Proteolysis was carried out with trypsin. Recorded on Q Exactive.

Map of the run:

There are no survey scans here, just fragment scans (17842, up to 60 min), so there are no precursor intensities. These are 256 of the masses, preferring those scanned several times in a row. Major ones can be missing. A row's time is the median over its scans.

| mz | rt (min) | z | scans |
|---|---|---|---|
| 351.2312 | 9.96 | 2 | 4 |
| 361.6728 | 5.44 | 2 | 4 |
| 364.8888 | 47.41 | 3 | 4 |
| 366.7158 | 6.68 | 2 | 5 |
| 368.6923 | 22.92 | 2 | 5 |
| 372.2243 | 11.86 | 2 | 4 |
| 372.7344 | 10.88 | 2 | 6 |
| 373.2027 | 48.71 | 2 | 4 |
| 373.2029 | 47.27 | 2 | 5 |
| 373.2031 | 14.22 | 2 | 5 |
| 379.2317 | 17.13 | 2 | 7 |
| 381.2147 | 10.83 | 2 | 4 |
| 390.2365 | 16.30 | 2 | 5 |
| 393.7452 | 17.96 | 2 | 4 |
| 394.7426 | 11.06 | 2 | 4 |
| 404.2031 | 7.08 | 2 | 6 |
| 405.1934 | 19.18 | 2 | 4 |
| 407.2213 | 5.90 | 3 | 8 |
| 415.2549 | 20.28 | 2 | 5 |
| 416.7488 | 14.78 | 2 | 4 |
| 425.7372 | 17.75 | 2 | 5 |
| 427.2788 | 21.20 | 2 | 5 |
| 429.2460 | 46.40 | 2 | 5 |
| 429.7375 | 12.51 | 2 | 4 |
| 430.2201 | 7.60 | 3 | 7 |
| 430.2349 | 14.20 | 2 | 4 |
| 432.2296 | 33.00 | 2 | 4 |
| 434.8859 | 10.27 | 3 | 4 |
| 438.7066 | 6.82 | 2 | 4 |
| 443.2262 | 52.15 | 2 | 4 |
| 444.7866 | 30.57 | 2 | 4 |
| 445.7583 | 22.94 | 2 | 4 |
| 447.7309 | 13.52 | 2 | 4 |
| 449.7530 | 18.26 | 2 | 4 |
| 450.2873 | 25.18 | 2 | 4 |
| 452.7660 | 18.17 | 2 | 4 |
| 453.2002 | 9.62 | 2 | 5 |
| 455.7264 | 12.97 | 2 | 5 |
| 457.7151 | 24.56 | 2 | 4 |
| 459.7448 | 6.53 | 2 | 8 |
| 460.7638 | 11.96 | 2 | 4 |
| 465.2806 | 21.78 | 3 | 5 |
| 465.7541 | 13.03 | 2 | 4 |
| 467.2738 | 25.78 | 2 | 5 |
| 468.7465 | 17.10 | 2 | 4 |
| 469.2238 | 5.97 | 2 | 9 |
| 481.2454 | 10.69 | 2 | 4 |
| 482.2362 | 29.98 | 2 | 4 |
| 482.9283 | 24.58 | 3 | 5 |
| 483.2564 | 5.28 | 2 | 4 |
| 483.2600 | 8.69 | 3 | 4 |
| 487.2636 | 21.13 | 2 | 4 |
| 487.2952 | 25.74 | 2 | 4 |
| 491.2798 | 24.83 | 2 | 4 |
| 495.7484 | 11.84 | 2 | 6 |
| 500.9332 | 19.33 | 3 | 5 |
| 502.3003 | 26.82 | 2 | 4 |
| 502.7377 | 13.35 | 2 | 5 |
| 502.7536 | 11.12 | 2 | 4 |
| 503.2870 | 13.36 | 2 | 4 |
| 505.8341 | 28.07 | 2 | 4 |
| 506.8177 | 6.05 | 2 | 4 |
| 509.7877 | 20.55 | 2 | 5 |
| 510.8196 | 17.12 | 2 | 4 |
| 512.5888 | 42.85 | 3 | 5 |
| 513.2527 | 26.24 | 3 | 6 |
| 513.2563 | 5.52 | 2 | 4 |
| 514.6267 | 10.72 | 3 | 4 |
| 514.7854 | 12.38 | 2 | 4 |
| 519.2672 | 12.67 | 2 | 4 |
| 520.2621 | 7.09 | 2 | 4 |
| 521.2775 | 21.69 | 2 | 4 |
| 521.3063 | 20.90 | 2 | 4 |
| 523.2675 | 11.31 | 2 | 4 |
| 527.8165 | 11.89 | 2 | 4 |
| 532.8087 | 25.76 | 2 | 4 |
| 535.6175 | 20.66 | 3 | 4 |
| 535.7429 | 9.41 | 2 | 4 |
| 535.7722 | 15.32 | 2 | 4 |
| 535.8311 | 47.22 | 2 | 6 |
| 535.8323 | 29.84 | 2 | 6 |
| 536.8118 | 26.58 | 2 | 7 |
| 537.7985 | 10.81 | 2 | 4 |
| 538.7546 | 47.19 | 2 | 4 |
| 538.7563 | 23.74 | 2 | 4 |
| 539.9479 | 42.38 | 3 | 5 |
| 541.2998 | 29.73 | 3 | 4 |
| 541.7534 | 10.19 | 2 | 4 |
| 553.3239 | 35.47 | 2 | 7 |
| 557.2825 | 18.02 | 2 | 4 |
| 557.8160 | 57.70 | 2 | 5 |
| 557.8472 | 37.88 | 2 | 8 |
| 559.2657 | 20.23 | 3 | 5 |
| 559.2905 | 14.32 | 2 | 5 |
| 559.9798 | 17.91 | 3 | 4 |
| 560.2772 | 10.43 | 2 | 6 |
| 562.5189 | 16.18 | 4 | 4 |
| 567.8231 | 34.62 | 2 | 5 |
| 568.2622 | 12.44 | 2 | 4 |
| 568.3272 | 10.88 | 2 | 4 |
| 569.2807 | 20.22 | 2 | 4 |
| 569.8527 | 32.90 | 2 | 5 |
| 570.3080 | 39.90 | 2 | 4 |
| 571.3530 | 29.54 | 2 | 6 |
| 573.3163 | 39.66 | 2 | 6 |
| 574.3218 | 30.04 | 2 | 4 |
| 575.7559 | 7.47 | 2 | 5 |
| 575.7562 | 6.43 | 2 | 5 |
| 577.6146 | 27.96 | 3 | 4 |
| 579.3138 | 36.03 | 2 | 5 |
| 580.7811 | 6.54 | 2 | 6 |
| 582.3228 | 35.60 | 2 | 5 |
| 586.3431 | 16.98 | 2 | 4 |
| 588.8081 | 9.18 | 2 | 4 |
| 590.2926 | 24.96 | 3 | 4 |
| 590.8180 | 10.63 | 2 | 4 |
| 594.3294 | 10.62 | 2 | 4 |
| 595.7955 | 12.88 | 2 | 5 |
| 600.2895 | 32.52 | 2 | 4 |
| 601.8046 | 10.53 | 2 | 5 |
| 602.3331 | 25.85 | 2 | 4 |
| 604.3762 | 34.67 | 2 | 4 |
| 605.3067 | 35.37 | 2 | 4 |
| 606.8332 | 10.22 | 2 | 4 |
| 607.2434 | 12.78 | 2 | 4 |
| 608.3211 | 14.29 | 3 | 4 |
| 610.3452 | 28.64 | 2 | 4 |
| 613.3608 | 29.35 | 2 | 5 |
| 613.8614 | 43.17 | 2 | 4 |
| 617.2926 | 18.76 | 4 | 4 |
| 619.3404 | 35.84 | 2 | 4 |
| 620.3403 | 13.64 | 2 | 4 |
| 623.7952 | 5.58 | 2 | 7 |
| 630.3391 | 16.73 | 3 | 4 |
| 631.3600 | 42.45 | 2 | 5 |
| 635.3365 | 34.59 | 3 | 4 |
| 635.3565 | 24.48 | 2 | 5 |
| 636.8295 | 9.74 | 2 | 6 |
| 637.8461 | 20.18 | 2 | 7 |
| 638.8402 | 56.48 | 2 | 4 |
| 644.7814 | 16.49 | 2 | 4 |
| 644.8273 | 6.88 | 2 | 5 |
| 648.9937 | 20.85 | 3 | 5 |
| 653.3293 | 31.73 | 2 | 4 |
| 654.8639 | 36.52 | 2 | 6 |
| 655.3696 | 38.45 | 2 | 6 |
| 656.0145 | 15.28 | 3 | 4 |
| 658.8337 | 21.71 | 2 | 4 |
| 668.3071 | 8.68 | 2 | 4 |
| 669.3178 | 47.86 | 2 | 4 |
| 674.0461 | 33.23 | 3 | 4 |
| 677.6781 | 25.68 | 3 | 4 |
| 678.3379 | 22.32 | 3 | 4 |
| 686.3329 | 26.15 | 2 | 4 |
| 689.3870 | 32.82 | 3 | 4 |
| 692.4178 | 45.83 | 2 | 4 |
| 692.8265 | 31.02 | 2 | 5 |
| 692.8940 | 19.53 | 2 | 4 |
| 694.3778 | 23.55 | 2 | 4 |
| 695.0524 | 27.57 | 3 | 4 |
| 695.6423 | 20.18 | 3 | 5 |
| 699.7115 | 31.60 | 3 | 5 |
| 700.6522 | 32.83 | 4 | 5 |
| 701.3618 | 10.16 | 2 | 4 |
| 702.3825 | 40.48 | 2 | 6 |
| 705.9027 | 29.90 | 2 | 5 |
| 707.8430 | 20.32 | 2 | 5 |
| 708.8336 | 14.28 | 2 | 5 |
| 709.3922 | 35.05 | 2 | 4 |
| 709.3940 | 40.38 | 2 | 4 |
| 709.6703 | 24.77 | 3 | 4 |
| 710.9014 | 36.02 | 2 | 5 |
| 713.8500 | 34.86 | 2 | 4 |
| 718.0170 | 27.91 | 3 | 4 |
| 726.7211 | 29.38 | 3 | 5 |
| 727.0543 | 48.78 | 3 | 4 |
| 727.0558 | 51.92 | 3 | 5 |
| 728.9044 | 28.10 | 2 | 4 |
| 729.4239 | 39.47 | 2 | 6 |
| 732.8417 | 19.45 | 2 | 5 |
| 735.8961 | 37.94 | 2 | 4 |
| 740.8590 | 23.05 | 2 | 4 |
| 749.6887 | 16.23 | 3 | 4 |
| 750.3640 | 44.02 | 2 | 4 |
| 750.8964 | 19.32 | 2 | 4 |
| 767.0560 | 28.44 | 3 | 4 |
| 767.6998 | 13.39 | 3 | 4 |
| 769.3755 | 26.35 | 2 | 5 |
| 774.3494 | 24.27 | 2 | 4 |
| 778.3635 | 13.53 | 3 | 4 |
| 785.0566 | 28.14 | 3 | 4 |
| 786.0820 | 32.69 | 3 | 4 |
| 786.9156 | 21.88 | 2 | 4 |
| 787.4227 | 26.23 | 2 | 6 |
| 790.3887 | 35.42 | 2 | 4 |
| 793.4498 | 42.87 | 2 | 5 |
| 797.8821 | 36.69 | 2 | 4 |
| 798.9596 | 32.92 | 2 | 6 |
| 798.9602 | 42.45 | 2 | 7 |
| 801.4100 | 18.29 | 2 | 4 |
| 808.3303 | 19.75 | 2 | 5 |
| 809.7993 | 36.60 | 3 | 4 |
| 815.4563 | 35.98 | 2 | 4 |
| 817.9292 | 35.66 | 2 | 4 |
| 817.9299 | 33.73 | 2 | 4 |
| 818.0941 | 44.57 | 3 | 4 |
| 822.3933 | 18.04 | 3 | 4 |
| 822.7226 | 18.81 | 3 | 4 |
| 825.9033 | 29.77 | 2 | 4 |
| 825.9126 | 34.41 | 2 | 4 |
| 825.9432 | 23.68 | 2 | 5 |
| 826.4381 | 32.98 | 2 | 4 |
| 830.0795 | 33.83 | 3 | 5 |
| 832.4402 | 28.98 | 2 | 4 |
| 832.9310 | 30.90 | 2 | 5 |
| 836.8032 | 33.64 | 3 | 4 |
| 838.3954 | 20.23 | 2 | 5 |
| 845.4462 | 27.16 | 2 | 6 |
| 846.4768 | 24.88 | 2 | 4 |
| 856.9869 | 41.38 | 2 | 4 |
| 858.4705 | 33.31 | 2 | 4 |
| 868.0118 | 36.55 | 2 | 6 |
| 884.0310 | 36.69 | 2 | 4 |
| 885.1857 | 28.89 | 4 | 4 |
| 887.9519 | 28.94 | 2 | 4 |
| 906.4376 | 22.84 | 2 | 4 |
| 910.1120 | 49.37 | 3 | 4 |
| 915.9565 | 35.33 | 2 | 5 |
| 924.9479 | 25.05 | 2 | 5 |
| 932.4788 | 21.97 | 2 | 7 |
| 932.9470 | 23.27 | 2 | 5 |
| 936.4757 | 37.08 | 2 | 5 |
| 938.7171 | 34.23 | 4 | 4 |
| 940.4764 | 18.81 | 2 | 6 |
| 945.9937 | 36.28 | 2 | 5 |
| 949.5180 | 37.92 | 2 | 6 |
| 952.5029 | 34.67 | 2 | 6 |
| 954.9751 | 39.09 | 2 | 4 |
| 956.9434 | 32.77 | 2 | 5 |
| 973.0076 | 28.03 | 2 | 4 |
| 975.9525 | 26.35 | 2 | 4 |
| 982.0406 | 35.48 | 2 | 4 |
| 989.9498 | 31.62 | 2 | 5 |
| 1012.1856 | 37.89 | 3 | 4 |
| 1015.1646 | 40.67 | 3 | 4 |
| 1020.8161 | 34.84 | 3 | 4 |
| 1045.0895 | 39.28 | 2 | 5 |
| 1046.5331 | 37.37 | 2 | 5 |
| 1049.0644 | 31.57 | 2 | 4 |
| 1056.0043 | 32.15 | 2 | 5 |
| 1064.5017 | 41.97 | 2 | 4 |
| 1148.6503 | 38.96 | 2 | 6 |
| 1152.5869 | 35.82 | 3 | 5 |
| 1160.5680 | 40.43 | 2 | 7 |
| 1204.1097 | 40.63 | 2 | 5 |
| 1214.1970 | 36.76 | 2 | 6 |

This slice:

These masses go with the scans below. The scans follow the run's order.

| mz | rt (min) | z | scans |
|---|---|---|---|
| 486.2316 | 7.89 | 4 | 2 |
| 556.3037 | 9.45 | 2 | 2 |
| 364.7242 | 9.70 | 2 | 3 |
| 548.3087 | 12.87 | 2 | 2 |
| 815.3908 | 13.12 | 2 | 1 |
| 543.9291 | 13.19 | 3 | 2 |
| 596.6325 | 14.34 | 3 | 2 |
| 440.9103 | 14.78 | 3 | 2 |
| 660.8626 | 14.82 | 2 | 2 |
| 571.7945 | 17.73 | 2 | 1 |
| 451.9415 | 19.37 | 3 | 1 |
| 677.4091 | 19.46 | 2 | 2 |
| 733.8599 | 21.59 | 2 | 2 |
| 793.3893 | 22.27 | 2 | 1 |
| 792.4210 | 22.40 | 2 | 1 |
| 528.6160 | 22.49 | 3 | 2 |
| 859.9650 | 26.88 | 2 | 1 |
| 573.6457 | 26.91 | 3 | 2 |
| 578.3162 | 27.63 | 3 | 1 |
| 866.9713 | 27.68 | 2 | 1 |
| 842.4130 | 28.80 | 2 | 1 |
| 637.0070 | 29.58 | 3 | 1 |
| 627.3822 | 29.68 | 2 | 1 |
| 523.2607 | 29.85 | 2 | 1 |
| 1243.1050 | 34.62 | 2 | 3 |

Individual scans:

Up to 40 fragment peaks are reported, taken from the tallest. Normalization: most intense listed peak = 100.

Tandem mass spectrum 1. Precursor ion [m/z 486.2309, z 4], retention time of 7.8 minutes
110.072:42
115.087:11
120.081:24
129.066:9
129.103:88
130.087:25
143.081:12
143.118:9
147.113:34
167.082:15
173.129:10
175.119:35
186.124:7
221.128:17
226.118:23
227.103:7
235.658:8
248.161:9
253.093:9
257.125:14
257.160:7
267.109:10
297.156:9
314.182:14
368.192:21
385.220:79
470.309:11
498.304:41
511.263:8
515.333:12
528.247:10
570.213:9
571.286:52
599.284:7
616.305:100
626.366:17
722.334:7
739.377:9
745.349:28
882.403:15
Peak labels: no assignments
Top hit: unidentified

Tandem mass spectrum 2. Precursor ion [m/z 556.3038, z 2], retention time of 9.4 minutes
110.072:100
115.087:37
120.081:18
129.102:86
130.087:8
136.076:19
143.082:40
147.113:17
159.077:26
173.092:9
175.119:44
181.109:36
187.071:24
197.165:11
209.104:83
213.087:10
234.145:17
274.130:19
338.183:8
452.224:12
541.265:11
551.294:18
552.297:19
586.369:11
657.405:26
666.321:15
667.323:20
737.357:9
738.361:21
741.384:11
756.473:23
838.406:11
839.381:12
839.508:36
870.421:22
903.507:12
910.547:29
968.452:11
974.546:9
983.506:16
Peak labels: 175.119 (y1 +R) | 586.369 (y6) | 657.405 (y7 +A) | 756.473 (y8 +V) | 903.507 (y9 +M[Oxidation]) | 974.546 (y10 +A) | 209.104 (b2 +HA) | 839.508 (y9-CH4SO) | 910.547 (y10-CH4SO) | 181.109 (a2) | 110.072 (imm. H)
Top hit: HAM[Oxidation]VAAGALVR 99%

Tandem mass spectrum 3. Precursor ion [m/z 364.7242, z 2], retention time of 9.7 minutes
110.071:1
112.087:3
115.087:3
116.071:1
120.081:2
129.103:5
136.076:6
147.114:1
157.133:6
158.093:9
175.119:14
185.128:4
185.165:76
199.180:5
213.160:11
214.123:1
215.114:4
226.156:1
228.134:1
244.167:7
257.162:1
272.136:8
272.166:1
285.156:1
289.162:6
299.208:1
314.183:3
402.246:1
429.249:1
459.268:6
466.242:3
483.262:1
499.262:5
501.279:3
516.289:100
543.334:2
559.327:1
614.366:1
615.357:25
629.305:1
Peak labels: 175.119 (y1 +R) | 289.162 (y3 +GG) | 402.246 (y4 +L) | 459.268 (y5 +G) | 516.289 (y6 +G) | 615.357 (y7 +V) | 213.160 (b2 +IV) | 158.093 (y1-NH3) | 215.114 (y2-NH3) | 272.136 (y3-NH3) | 499.262 (y6-NH3) | 185.165 (a2) | 228.134 (internal GGL) | 285.156 (internal GGLG) | 112.087 (imm. R-NH3)
Top hit: IVGGLGGR 95%

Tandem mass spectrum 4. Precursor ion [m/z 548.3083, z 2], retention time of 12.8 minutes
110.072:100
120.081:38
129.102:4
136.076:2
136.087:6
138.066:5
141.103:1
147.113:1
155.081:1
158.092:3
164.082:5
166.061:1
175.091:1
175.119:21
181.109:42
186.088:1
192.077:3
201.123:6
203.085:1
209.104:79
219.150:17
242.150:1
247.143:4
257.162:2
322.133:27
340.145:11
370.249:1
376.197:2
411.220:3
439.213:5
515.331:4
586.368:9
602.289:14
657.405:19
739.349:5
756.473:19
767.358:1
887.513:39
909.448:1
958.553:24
Against scan 2, the neutral mass is about 15.99 Da lighter. Recurring here: scan 2's b2, y1, y6, y7 and y8. Moved by the same mass: that scan's y9 to 887.513, y10 to 958.553.
Peak labels: 175.119 (y1 +R) | 515.331 (y5) | 586.368 (y6 +A) | 657.405 (y7 +A) | 756.473 (y8 +V) | 887.513 (y9 +M) | 958.553 (y10 +A) | 209.104 (b2 +HA) | 340.145 (b3 +M) | 439.213 (b4 +V) | 158.092 (y1-NH3) | 257.162 (y2-NH3) | 370.249 (y3-NH3) | 322.133 (b3-H2O) | 181.109 (a2) | 411.220 (a4) | 175.091 (internal AM-CO) | 203.085 (internal AM) | 242.150 (internal VAA) | 110.072 (imm. H)
Top hit: HAMVAAGALVR 99%

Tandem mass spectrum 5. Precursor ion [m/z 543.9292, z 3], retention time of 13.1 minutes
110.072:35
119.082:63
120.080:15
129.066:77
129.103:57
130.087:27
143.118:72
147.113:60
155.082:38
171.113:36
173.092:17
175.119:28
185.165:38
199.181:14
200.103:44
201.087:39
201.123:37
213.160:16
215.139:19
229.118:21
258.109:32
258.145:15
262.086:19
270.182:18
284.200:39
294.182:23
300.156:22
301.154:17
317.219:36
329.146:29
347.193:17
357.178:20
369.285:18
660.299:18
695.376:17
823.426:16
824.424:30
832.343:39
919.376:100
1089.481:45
Peak labels: 147.113 (y1 +K) | 660.299 (y6) | 832.343 (y8 +GD) | 919.376 (y9 +S) | 1089.481 (y11 +GI) | 129.066 (b2 +AG) | 200.103 (b3 +A) | 329.146 (b4 +E) | 129.103 (y1-H2O) | 130.087 (y1-NH3) | 258.109 (internal GAE) | 258.145 (internal GIS) | 270.182 (internal VIG) | 300.156 (internal AEV) | 357.178 (internal GAEV) | 110.072 (imm. H)
Top hit: AGAEVIGISGDDSSSHK 99%

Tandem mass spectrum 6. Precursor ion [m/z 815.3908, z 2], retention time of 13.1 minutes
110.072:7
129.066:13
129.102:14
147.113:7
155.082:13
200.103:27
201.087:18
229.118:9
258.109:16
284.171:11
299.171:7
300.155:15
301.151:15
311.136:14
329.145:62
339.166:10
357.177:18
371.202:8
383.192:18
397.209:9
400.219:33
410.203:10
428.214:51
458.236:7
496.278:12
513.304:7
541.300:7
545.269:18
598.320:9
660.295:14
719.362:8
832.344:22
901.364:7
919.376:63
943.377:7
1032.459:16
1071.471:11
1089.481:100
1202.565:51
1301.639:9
Same neutral mass as scan 5, in a different charge state and at about the same time. Shared peaks include that scan's b2, b3, b4, y1, y6, y8, y9 and y11.
Peak labels: 147.113 (y1 +K) | 284.171 (y2 +H) | 371.202 (y3 +S) | 458.236 (y4 +S) | 545.269 (y5 +S) | 660.295 (y6 +D) | 832.344 (y8 +GD) | 919.376 (y9 +S) | 1032.459 (y10 +I) | 1089.481 (y11 +G) | 1202.565 (y12 +I) | 1301.639 (y13 +V) | 129.066 (b2 +AG) | 200.103 (b3 +A) | 329.145 (b4 +E) | 428.214 (b5 +V) | 541.300 (b6 +I) | 598.320 (b7 +G) | 129.102 (y1-H2O) | 901.364 (y9-H2O) | 1071.471 (y11-H2O) | 311.136 (b4-H2O) | 410.203 (b5-H2O) | 301.151 (a4) | 400.219 (a5) | 513.304 (a6) | 201.087 (internal AE) | 229.118 (internal EV) | 258.109 (internal GAE) | 300.155 (internal AEV) | 357.177 (internal GAEV) | 110.072 (imm. H)
Top hit: AGAEVIGISGDDSSSHK 99%

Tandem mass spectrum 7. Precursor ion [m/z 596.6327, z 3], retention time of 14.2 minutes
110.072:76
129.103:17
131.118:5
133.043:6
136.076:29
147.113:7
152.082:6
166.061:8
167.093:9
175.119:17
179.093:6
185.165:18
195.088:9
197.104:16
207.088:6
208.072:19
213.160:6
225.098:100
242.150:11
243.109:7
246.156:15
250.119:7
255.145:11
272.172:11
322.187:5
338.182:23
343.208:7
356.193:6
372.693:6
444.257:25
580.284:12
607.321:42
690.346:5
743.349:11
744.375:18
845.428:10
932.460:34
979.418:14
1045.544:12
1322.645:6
Peak labels: 175.119 (y1 +R) | 272.172 (y2 +P) | 343.208 (y3 +A) | 444.257 (y4 +T) | 607.321 (y5 +Y) | 744.375 (y6 +H) | 372.693 (y6++) | 845.428 (y7 +T) | 255.145 (y2-NH3) | 110.072 (imm. H) | 136.076 (imm. Y)
Top hit: THLQDYIATHYTAPR at M+1 95%

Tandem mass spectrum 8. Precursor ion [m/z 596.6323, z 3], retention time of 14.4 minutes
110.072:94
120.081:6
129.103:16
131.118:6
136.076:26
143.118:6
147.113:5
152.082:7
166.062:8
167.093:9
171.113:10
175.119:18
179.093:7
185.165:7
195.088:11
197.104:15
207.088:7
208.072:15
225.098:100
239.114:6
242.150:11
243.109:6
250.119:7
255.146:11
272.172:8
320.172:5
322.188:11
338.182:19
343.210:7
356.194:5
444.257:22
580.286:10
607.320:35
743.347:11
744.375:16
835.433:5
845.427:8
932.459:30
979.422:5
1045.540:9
Peak labels: 175.119 (y1 +R) | 272.172 (y2 +P) | 343.210 (y3 +A) | 444.257 (y4 +T) | 607.320 (y5 +Y) | 744.375 (y6 +H) | 845.427 (y7 +T) | 239.114 (b2 +TH) | 255.146 (y2-NH3) | 242.150 (internal LQ) | 110.072 (imm. H) | 136.076 (imm. Y)
Top hit: THLQDYIATHYTAPR at M+1 90% or THLQ[Deamidated]DYIATHYTAPR 10%
Either deamidation, or the instrument picked a heavier isotope.

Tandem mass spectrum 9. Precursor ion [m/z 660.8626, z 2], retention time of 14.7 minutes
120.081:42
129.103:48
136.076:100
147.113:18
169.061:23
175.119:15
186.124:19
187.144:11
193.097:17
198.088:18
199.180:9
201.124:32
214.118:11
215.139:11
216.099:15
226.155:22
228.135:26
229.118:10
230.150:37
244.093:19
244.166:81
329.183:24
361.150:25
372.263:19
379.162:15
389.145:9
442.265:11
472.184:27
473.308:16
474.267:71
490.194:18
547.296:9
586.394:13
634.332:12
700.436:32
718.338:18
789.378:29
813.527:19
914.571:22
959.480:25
Peak labels: 147.113 (y1 +K) | 244.166 (y2 +P) | 372.263 (y3 +K) | 473.308 (y4 +T) | 586.394 (y5 +I) | 700.436 (y6 +N) | 813.527 (y7 +L) | 914.571 (y8 +T) | 244.093 (b3 +EGG) | 129.103 (y1-H2O) | 226.155 (y2-H2O) | 169.061 (b2-H2O) | 389.145 (b4-H2O) | 490.194 (b5-H2O) | 216.099 (a3) | 187.144 (internal TL-CO) | 215.139 (internal TL) | 228.135 (internal LN) | 230.150 (internal TK) | 329.183 (internal TLN) | 379.162 (internal GGYT) | 442.265 (internal TLNI) | 136.076 (imm. Y)
Top hit: EGGYTLNITKPK 99%

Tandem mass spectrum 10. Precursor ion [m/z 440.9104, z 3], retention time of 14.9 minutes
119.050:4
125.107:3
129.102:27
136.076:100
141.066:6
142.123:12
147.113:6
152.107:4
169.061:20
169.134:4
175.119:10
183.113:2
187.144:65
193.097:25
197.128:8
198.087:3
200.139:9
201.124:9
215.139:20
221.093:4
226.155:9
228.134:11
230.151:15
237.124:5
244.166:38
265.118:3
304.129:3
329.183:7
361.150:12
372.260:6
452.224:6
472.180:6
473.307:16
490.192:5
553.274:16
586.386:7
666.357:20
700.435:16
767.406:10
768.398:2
Same neutral mass as scan 9, at another charge and at about the same time. The peaks in common include scan 9's y1, y2, y3, y4, y5 and y6.
Peak labels: 147.113 (y1 +K) | 244.166 (y2 +P) | 372.260 (y3 +K) | 473.307 (y4 +T) | 586.386 (y5 +I) | 700.435 (y6 +N) | 129.102 (y1-H2O) | 226.155 (y2-H2O) | 169.061 (b2-H2O) | 490.192 (b5-H2O) | 329.183 (internal TLN) | 136.076 (imm. Y)
Top hit: EGGYTLNITKPK 99%
Probably mixed in: LTLTYNR [z=2] - 175.119 (y1) | 215.139 (b2) | 452.224 (y3) | 553.274 (y4) | 666.357 (y5) | 767.406 (y6)

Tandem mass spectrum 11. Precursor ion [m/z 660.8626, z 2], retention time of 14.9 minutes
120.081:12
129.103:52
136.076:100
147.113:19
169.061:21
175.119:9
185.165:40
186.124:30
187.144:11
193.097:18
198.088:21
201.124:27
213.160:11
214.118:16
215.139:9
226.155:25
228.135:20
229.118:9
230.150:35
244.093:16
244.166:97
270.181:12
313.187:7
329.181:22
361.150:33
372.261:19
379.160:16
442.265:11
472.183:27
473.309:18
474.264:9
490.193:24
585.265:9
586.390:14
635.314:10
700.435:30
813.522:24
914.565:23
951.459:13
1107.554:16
The same precursor as scan 9 and at about the same time. Recurring here: scan 9's y1, y2, y3, y4, y5, y6, y7 and y8.
Peak labels: 147.113 (y1 +K) | 244.166 (y2 +P) | 372.261 (y3 +K) | 473.309 (y4 +T) | 586.390 (y5 +I) | 700.435 (y6 +N) | 813.522 (y7 +L) | 914.565 (y8 +T) | 244.093 (b3 +EGG) | 129.103 (y1-H2O) | 226.155 (y2-H2O) | 169.061 (b2-H2O) | 490.193 (b5-H2O) | 187.144 (internal TL-CO) | 215.139 (internal TL) | 228.135 (internal LN) | 230.150 (internal TK) | 329.181 (internal TLN) | 379.160 (internal GGYT) | 442.265 (internal TLNI) | 136.076 (imm. Y)
Top hit: EGGYTLNITKPK 99%

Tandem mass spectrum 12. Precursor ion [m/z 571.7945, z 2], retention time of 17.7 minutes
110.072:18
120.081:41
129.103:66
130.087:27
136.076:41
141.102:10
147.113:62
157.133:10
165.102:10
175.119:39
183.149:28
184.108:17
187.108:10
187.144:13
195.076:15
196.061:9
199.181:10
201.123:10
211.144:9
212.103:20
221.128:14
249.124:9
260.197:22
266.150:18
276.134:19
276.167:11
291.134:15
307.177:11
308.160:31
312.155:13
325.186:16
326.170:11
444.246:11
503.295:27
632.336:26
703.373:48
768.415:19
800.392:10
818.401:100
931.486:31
Peak labels: 175.119 (y1 +R) | 276.167 (y2 +T) | 503.295 (y4 +NL) | 632.336 (y5 +E) | 703.373 (y6 +A) | 818.401 (y7 +D) | 931.486 (y8 +L) | 212.103 (b2 +NP) | 325.186 (b3 +L) | 800.392 (y7-H2O) | 195.076 (b2-NH3) | 307.177 (b3-H2O) | 308.160 (b3-NH3) | 184.108 (a2) | 183.149 (internal PL-CO) | 211.144 (internal PL) | 326.170 (internal PLD)
Top hit: NPLDAENLTR 99%

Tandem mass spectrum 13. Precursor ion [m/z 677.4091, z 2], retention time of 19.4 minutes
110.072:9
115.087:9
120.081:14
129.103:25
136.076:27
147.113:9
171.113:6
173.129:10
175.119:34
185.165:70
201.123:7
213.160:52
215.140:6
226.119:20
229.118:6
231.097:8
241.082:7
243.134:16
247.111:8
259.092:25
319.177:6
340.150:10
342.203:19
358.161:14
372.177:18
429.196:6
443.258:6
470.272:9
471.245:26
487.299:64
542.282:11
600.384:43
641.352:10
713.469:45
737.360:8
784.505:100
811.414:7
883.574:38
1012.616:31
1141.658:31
Peak labels: 175.119 (y1 +R) | 487.299 (y4 +PSK) | 600.384 (y5 +I) | 713.469 (y6 +I) | 784.505 (y7 +A) | 883.574 (y8 +V) | 1012.616 (y9 +E) | 1141.658 (y10 +E) | 213.160 (b2 +VL) | 342.203 (b3 +E) | 471.245 (b4 +E) | 641.352 (b6 +VA) | 470.272 (y4-NH3) | 185.165 (a2) | 171.113 (internal VA) | 201.123 (internal EV-CO) | 215.140 (internal LE-CO) | 229.118 (internal EV) | 231.097 (internal EE-CO) | 241.082 (internal EE-H2O) | 243.134 (internal LE) | 259.092 (internal EE) | 340.150 (internal EEV-H2O) | 358.161 (internal EEV) | 372.177 (internal LEE) | 429.196 (internal EEVA)
Top hit: VLEEVAIIPSKR 99%

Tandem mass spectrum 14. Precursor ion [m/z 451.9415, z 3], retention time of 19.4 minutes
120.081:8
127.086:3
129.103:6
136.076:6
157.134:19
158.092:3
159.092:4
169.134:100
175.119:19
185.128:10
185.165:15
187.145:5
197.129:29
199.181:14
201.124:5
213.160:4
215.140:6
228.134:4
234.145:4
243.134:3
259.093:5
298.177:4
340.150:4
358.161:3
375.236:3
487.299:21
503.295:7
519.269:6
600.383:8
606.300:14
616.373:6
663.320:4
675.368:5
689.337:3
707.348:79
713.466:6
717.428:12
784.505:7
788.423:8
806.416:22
The same neutral mass as scan 13, at another charge and at about the same time. The peaks in common include that scan's b2, y1, y4, y5, y6 and y7.
Peak labels: 175.119 (y1 +R) | 487.299 (y4 +PSK) | 600.383 (y5 +I) | 713.466 (y6 +I) | 784.505 (y7 +A) | 213.160 (b2 +VL) | 158.092 (y1-NH3) | 185.165 (a2)
Top hit: VLEEVAIIPSKR 99%

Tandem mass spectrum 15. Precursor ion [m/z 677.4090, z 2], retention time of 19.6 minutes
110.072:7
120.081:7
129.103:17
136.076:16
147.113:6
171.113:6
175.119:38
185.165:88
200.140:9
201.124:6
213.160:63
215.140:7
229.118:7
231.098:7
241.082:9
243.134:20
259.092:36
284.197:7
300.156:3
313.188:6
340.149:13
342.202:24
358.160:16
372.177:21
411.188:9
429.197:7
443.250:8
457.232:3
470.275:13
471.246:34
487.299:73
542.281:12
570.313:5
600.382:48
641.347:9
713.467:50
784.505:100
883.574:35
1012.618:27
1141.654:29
Same precursor as scan 13 and at about the same time. Shared peaks include that scan's y1, y4, y5, y6, y7, y8, y9 and y10.
Peak labels: 175.119 (y1 +R) | 487.299 (y4 +PSK) | 600.382 (y5 +I) | 713.467 (y6 +I) | 784.505 (y7 +A) | 883.574 (y8 +V) | 1012.618 (y9 +E) | 1141.654 (y10 +E) | 213.160 (b2 +VL) | 342.202 (b3 +E) | 471.246 (b4 +E) | 570.313 (b5 +V) | 641.347 (b6 +A) | 470.275 (y4-NH3) | 185.165 (a2) | 443.250 (a4) | 171.113 (internal VA) | 201.124 (internal EV-CO) | 215.140 (internal LE-CO) | 229.118 (internal EV) | 231.098 (internal EE-CO) | 241.082 (internal EE-H2O) | 243.134 (internal LE) | 259.092 (internal EE) | 284.197 (internal VAI) | 300.156 (internal EVA) | 313.188 (internal PSK) | 340.149 (internal EEV-H2O) | 358.160 (internal EEV) | 372.177 (internal LEE) | 429.197 (internal EEVA)
Top hit: VLEEVAIIPSKR 99%

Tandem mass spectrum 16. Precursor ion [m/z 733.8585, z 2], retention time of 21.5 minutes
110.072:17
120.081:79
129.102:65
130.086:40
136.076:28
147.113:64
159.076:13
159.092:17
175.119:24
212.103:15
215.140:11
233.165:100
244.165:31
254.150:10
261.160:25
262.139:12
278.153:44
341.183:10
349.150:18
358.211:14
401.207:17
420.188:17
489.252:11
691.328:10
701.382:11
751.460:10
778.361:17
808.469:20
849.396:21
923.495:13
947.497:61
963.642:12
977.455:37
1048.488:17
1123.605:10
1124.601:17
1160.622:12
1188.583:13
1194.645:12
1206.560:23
Peak labels: 147.113 (y1 +K) | 244.165 (y2 +P) | 358.211 (y3 +N) | 489.252 (y4 +M) | 691.328 (y6 +AM) | 778.361 (y7 +S) | 849.396 (y8 +A) | 977.455 (y10 +GA) | 1048.488 (y11 +A) | 1206.560 (y13 +GT) | 261.160 (b2 +FI) | 129.102 (y1-H2O) | 130.086 (y1-NH3) | 341.183 (y3-NH3) | 233.165 (a2) | 159.076 (internal GT) | 212.103 (internal NP) | 120.081 (imm. F)
Top hit: FIGTAGAASAMMNPK 99%

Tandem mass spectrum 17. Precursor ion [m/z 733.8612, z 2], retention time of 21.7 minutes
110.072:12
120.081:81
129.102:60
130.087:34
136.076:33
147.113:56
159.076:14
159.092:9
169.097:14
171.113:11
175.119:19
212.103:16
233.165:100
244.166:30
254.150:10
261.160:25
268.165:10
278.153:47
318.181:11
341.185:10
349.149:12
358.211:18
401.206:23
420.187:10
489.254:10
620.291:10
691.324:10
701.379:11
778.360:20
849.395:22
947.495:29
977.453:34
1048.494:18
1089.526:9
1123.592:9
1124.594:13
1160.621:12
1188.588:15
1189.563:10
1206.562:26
Same precursor as scan 16 and at about the same time. Recurring here: scan 16's y3, y4, y6, y7, y8, y10, y11 and y13.
Peak labels: 147.113 (y1 +K) | 244.166 (y2 +P) | 358.211 (y3 +N) | 489.254 (y4 +M) | 620.291 (y5 +M) | 691.324 (y6 +A) | 778.360 (y7 +S) | 849.395 (y8 +A) | 977.453 (y10 +GA) | 1048.494 (y11 +A) | 1206.562 (y13 +GT) | 261.160 (b2 +FI) | 318.181 (b3 +G) | 129.102 (y1-H2O) | 130.087 (y1-NH3) | 341.185 (y3-NH3) | 233.165 (a2) | 159.076 (internal GT) | 171.113 (internal IG) | 212.103 (internal NP) | 120.081 (imm. F)
Top hit: FIGTAGAASAMMNPK 99%

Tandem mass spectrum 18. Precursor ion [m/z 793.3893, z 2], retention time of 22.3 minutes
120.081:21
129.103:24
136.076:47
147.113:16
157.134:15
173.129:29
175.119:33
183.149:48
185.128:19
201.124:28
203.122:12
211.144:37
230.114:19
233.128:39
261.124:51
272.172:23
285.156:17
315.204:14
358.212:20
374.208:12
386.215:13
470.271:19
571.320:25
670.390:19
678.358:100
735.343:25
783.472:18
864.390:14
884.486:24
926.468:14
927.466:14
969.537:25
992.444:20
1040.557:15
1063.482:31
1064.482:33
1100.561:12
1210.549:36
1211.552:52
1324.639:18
Peak labels: 175.119 (y1 +R) | 272.172 (y2 +P) | 470.271 (y4 +PT) | 571.320 (y5 +T) | 670.390 (y6 +V) | 783.472 (y7 +I) | 969.537 (y9 +GE)
Top hit: SDLDDAGEIVTPTPR 98%

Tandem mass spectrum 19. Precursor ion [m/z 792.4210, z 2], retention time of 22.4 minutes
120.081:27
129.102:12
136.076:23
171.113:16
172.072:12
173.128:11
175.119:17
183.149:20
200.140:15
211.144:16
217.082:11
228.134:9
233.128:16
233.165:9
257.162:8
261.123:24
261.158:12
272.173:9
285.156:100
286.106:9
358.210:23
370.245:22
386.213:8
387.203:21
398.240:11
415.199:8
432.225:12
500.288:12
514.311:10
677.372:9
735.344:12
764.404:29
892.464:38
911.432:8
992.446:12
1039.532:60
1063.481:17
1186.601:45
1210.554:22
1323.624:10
Peak labels: 261.158 (y2 +NK) | 358.210 (y3 +P) | 514.311 (y4 +R) | 677.372 (y5 +Y) | 764.404 (y6 +S) | 892.464 (y7 +Q) | 1039.532 (y8 +F) | 1186.601 (y9 +F) | 171.113 (b2 +IG) | 285.156 (b3 +N) | 398.240 (b4 +L) | 129.102 (y1-H2O) | 257.162 (a3) | 370.245 (a4) | 172.072 (internal GN) | 200.140 (internal NL-CO) | 228.134 (internal NL) | 432.225 (internal GNLF) | 120.081 (imm. F) | 136.076 (imm. Y)
Top hit: IGNLFFQSYRPNK 99%

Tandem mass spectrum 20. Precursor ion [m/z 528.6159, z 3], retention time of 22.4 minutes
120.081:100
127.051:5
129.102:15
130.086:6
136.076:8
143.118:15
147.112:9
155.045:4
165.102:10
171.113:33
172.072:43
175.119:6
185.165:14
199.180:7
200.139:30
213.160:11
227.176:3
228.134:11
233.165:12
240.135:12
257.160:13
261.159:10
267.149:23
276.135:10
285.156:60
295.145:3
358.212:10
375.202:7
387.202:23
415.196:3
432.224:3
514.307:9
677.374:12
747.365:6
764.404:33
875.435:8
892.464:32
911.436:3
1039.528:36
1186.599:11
The same neutral mass as scan 19, at another charge and at about the same time. Recurring here: scan 19's y2, y3, y4, y5, y6, y7, y8 and y9.
Peak labels: 147.112 (y1 +K) | 261.159 (y2 +N) | 358.212 (y3 +P) | 514.307 (y4 +R) | 677.374 (y5 +Y) | 764.404 (y6 +S) | 892.464 (y7 +Q) | 1039.528 (y8 +F) | 1186.599 (y9 +F) | 171.113 (b2 +IG) | 285.156 (b3 +N) | 129.102 (y1-H2O) | 130.086 (y1-NH3) | 875.435 (y7-NH3) | 143.118 (a2) | 257.160 (a3) | 172.072 (internal GN) | 200.139 (internal NL-CO) | 228.134 (internal NL) | 267.149 (internal FF-CO) | 276.135 (internal FQ) | 295.145 (internal FF) | 375.202 (internal NLF) | 432.224 (internal GNLF) | 120.081 (imm. F) | 136.076 (imm. Y)
Top hit: IGNLFFQSYRPNK 99%

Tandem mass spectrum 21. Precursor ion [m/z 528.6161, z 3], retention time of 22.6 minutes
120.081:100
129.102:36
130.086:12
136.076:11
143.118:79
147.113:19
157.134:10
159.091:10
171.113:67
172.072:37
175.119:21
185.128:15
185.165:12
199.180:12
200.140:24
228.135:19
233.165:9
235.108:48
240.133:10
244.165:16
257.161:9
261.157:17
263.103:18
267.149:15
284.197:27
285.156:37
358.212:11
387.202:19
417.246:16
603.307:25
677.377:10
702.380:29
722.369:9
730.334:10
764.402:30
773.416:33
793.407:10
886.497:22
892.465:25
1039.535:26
The same precursor as scan 20 and at about the same time. The peaks in common include scan 20's b3, y1, y2, y3, y5, y6, y7 and y8.
Peak labels: 147.113 (y1 +K) | 261.157 (y2 +N) | 358.212 (y3 +P) | 677.377 (y5 +YR) | 764.402 (y6 +S) | 892.465 (y7 +Q) | 1039.535 (y8 +F) | 171.113 (b2 +IG) | 285.156 (b3 +N) | 129.102 (y1-H2O) | 130.086 (y1-NH3) | 267.149 (b3-H2O) | 143.118 (a2) | 257.161 (a3) | 172.072 (internal GN) | 200.140 (internal NL-CO) | 228.135 (internal NL) | 120.081 (imm. F) | 136.076 (imm. Y)
Top hit: IGNLFFQSYRPNK 99%

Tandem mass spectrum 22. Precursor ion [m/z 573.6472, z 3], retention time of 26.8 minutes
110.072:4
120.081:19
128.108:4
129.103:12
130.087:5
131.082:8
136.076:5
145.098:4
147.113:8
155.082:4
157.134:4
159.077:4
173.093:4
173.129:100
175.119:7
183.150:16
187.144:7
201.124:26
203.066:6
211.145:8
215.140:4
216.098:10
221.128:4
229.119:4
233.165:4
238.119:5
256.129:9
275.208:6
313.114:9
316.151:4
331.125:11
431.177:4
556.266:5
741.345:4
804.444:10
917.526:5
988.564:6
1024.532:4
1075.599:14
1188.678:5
Peak labels: 147.113 (y1 +K) | 275.208 (y2 +K) | 804.444 (y7) | 917.526 (y8 +L) | 988.564 (y9 +A) | 1075.599 (y10 +S) | 1188.678 (y11 +I) | 201.124 (b2 +SL) | 316.151 (b3 +D) | 129.103 (y1-H2O) | 130.087 (y1-NH3) | 173.129 (a2) | 131.082 (internal SA-CO) | 159.077 (internal SA) | 203.066 (internal DS) | 216.098 (internal SQ) | 229.119 (internal LD) | 313.114 (internal DSQ-H2O) | 331.125 (internal DSQ) | 431.177 (internal LSDD)
Top hit: SLDSQISALSDDIVKK 90%

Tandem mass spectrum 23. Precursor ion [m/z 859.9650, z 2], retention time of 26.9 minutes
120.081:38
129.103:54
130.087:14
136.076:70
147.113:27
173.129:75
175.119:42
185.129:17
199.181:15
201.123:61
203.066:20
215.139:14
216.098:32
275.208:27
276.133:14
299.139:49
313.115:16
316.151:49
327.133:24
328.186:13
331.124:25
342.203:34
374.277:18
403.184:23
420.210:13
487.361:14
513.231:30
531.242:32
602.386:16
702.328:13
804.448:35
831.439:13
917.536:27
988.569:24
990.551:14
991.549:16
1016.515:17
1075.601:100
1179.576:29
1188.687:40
The same neutral mass as scan 22, in a different charge state and at about the same time. Recurring here: scan 22's b3, y1, y2, y7, y8, y9, y10 and y11.
Peak labels: 147.113 (y1 +K) | 275.208 (y2 +K) | 374.277 (y3 +V) | 487.361 (y4 +I) | 602.386 (y5 +D) | 804.448 (y7 +SD) | 917.536 (y8 +L) | 988.569 (y9 +A) | 1075.601 (y10 +S) | 1188.687 (y11 +I) | 201.123 (b2 +SL) | 316.151 (b3 +D) | 403.184 (b4 +S) | 531.242 (b5 +Q) | 129.103 (y1-H2O) | 130.087 (y1-NH3) | 513.231 (b5-H2O) | 173.129 (a2) | 185.129 (internal AL) | 203.066 (internal DS) | 216.098 (internal SQ) | 313.115 (internal DSQ-H2O) | 328.186 (internal DIV) | 331.124 (internal DSQ)
Top hit: SLDSQISALSDDIVKK 99%

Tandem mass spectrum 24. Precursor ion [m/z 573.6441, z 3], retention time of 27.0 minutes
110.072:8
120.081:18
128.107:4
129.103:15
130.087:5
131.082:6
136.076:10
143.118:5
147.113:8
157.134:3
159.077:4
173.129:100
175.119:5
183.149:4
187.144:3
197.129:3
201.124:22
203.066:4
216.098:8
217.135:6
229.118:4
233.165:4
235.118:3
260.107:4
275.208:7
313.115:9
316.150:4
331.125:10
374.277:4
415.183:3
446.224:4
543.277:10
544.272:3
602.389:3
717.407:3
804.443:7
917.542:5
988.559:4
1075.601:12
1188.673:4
Same neutral mass as scan 23, at another charge and at about the same time. The peaks in common include scan 23's y2, y3, y5, y7, y8, y9, y10 and y11.
Peak labels: 147.113 (y1 +K) | 275.208 (y2 +K) | 374.277 (y3 +V) | 602.389 (y5 +DI) | 717.407 (y6 +D) | 804.443 (y7 +S) | 917.542 (y8 +L) | 988.559 (y9 +A) | 1075.601 (y10 +S) | 1188.673 (y11 +I) | 201.124 (b2 +SL) | 316.150 (b3 +D) | 129.103 (y1-H2O) | 130.087 (y1-NH3) | 173.129 (a2) | 131.082 (internal SA-CO) | 159.077 (internal SA) | 203.066 (internal DS) | 216.098 (internal SQ) | 229.118 (internal LD) | 313.115 (internal DSQ-H2O) | 331.125 (internal DSQ)
Top hit: SLDSQISALSDDIVKK 99%

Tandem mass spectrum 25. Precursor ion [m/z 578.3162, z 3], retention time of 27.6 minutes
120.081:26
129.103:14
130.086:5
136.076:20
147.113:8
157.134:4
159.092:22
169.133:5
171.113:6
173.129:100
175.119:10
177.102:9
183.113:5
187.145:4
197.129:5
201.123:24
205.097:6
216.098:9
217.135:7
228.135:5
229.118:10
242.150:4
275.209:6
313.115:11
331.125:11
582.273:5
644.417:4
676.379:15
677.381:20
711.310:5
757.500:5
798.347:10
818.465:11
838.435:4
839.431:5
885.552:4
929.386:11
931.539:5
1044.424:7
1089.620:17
Peak labels: no assignments
Top hit: no peptide assigned

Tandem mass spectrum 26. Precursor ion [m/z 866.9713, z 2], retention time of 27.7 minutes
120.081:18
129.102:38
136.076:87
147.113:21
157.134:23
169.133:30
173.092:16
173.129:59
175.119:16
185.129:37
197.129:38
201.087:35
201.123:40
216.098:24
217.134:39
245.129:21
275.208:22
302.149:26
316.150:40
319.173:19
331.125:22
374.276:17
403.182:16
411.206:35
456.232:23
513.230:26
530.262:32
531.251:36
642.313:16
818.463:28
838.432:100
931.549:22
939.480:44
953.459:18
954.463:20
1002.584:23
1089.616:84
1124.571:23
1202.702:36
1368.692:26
Peak labels: no assignments
Top hit: no peptide assigned

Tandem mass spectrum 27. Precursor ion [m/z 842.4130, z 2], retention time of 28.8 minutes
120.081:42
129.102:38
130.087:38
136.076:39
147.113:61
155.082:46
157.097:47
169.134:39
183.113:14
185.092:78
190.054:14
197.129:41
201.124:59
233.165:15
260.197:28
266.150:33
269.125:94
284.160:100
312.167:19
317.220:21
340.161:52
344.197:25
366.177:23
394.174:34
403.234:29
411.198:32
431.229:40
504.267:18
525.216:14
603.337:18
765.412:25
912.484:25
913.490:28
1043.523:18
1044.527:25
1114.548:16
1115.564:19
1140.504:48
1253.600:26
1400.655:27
Peak labels: 147.113 (y1 +K) | 260.197 (y2 +I) | 504.267 (y4 +ED) | 603.337 (y5 +V) | 1140.504 (y10) | 1253.600 (y11 +L) | 1400.655 (y12 +F) | 185.092 (b2 +SP) | 284.160 (b3 +V) | 431.229 (b4 +F) | 129.102 (y1-H2O) | 130.087 (y1-NH3) | 266.150 (b3-H2O) | 157.097 (a2) | 403.234 (a4) | 169.134 (internal PV-CO) | 197.129 (internal PV) | 344.197 (internal PVF) | 120.081 (imm. F) | 136.076 (imm. Y)
Top hit: SPVFLGSYDDVEDIK 99%
Probably mixed in: EVPGNAAMFGVYEAVK [z=2] - 317.220 (y3) | 765.412 (y7) | 912.484 (y8) | 1043.523 (y9)

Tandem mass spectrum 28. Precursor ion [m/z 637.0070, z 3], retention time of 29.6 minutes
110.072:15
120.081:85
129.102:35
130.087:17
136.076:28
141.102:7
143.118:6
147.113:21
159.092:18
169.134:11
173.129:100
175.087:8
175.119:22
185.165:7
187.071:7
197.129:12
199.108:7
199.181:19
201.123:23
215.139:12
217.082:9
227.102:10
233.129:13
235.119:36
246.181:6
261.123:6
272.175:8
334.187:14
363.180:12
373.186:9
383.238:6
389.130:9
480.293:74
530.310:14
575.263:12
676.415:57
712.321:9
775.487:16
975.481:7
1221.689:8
Peak labels: 147.113 (y1 +K) | 246.181 (y2 +V) | 383.238 (y3 +H) | 480.293 (y4 +P) | 676.415 (y6 +PV) | 775.487 (y7 +V) | 1221.689 (y11) | 201.123 (b2 +SI) | 129.102 (y1-H2O) | 130.087 (y1-NH3) | 173.129 (a2) | 169.134 (internal VP-CO) | 187.071 (internal GE) | 197.129 (internal VP) | 217.082 (internal DT) | 235.119 (internal PH) | 334.187 (internal VPH) | 389.130 (internal GDTD) | 530.310 (internal PVPHV) | 110.072 (imm. H) | 120.081 (imm. F)
Top hit: SIGDTDVGEFIVPVPHVK 90%

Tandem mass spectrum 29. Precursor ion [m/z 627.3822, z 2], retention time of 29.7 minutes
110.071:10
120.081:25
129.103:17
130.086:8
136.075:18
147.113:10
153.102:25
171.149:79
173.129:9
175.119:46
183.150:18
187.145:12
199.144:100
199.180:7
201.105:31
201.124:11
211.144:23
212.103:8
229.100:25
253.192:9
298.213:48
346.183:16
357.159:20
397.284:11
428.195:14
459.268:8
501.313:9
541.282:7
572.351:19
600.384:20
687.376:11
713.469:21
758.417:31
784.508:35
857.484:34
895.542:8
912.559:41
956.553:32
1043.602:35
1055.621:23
Peak labels: 175.119 (y1 +R) | 346.183 (y3 +GN) | 459.268 (y4 +L) | 572.351 (y5 +L) | 687.376 (y6 +D) | 758.417 (y7 +A) | 857.484 (y8 +V) | 956.553 (y9 +V) | 298.213 (b3 +LLA) | 397.284 (b4 +V) | 199.180 (a2)
Top hit: LLAVVADLLGNR 45% or LLVAVADLLGNR 30%
Two adjacent residues could be the other way round.

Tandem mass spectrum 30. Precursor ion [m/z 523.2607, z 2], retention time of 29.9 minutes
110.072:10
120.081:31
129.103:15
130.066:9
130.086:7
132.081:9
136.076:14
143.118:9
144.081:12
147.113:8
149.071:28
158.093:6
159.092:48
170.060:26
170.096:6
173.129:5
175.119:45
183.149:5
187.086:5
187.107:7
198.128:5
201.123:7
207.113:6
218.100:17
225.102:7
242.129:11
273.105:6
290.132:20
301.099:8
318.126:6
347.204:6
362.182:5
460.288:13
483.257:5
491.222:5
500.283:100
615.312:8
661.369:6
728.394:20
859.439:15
Peak labels: 175.119 (y1 +R) | 500.283 (y4 +PLD) | 615.312 (y5 +D) | 728.394 (y6 +L) | 859.439 (y7 +M) | 318.126 (b2 +WM) | 158.093 (y1-NH3) | 483.257 (y4-NH3) | 242.129 (y4-NH3++) | 290.132 (a2) | 159.092 (imm. W)
Top hit: WMLDPLDR 99%

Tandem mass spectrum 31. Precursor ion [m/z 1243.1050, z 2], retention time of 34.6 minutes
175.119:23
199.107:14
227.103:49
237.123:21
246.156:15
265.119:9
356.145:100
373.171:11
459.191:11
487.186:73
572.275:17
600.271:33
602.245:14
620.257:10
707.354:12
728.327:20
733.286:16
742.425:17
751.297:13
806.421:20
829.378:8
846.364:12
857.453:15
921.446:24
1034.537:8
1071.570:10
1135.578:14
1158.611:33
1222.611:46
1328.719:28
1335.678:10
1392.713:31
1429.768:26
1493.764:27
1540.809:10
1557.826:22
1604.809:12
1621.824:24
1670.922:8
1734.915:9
Peak labels: 175.119 (y1 +R) | 246.156 (y2 +A) | 707.354 (y6) | 806.421 (y7 +V) | 921.446 (y8 +D) | 1034.537 (y9 +I) | 1135.578 (y10 +T) | 1222.611 (y11 +S) | 1392.713 (y13 +GI) | 1493.764 (y14 +T) | 1621.824 (y15 +Q) | 1734.915 (y16 +I) | 265.119 (b2 +TY) | 620.257 (b5 +PEE) | 751.297 (b6 +M) | 742.425 (y7-CH4SO) | 857.453 (y8-CH4SO) | 1158.611 (y11-CH4SO) | 1328.719 (y13-CH4SO) | 1429.768 (y14-CH4SO) | 1557.826 (y15-CH4SO) | 1604.809 (y15-NH3) | 602.245 (b5-H2O) | 733.286 (b6-H2O) | 846.364 (b7-H2O) | 237.123 (a2) | 199.107 (internal PE-CO) | 227.103 (internal PE) | 356.145 (internal PEE) | 487.186 (internal PEEM) | 600.271 (internal PEEMI) | 728.327 (internal PEEMIQ)
Top hit: TYPEEMIQTGISTIDVM[Oxidation]NSIAR 99%

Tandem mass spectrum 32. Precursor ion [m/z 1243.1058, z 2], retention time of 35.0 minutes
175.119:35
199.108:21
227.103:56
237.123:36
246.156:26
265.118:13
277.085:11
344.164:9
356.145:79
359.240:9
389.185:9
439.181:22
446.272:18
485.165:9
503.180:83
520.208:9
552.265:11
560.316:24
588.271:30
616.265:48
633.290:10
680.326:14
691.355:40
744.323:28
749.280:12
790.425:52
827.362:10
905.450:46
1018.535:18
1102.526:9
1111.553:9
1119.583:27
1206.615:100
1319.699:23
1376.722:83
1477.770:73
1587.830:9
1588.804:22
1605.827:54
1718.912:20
Same precursor as scan 31 and at about the same time. A modification may sit on another residue here, which would move the fragments between the two sites. Shared peaks include scan 31's b2, y1 and y2.
Peak labels: 175.119 (y1 +R) | 246.156 (y2 +A) | 359.240 (y3 +I) | 446.272 (y4 +S) | 560.316 (y5 +N) | 691.355 (y6 +M) | 790.425 (y7 +V) | 905.450 (y8 +D) | 1018.535 (y9 +I) | 1119.583 (y10 +T) | 1206.615 (y11 +S) | 1319.699 (y12 +I) | 1376.722 (y13 +G) | 1477.770 (y14 +T) | 1605.827 (y15 +Q) | 1718.912 (y16 +I) | 265.118 (b2 +TY) | 1587.830 (y15-H2O) | 1588.804 (y15-NH3) | 1102.526 (y20-NH3++) | 344.164 (b3-H2O) | 749.280 (b6-H2O) | 237.123 (a2) | 199.108 (internal PE-CO) | 227.103 (internal PE) | 277.085 (internal EM[Oxidation]) | 356.145 (internal PEE) | 389.185 (internal M[Oxidation]IQ) | 503.180 (internal PEEM[Oxidation]) | 616.265 (internal PEEM[Oxidation]I) | 744.323 (internal PEEM[Oxidation]IQ)
Top hit: TYPEEM[Oxidation]IQTGISTIDVMNSIAR 99%

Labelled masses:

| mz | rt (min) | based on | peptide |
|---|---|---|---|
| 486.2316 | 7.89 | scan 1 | unassigned |
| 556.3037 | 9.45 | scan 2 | HAM[Oxidation]VAAGALVR |
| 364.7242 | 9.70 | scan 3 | IVGGLGGR |
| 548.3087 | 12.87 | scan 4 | HAMVAAGALVR |
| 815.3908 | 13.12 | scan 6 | AGAEVIGISGDDSSSHK |
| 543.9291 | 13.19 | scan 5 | AGAEVIGISGDDSSSHK |
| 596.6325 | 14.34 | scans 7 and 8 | THLQDYIATHYTAPR at M+1 |
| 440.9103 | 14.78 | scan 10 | EGGYTLNITKPK |
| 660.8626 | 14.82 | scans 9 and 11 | EGGYTLNITKPK |
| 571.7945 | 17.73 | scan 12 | NPLDAENLTR |
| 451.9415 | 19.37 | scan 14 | VLEEVAIIPSKR |
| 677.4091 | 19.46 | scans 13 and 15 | VLEEVAIIPSKR |
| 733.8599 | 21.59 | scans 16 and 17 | FIGTAGAASAMMNPK |
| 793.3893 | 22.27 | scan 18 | SDLDDAGEIVTPTPR |
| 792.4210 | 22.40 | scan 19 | IGNLFFQSYRPNK |
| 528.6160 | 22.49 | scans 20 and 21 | IGNLFFQSYRPNK |
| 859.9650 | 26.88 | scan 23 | SLDSQISALSDDIVKK |
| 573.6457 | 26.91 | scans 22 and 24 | SLDSQISALSDDIVKK |
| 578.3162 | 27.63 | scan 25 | unassigned |
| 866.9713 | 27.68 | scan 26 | unassigned |
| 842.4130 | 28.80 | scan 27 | SPVFLGSYDDVEDIK |
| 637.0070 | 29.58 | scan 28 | SIGDTDVGEFIVPVPHVK |
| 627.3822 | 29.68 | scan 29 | LLAVVADLLGNR (only a guess) |
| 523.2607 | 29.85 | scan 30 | WMLDPLDR |
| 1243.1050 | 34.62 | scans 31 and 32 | TYPEEMIQTGISTIDVM[Oxidation]NSIAR |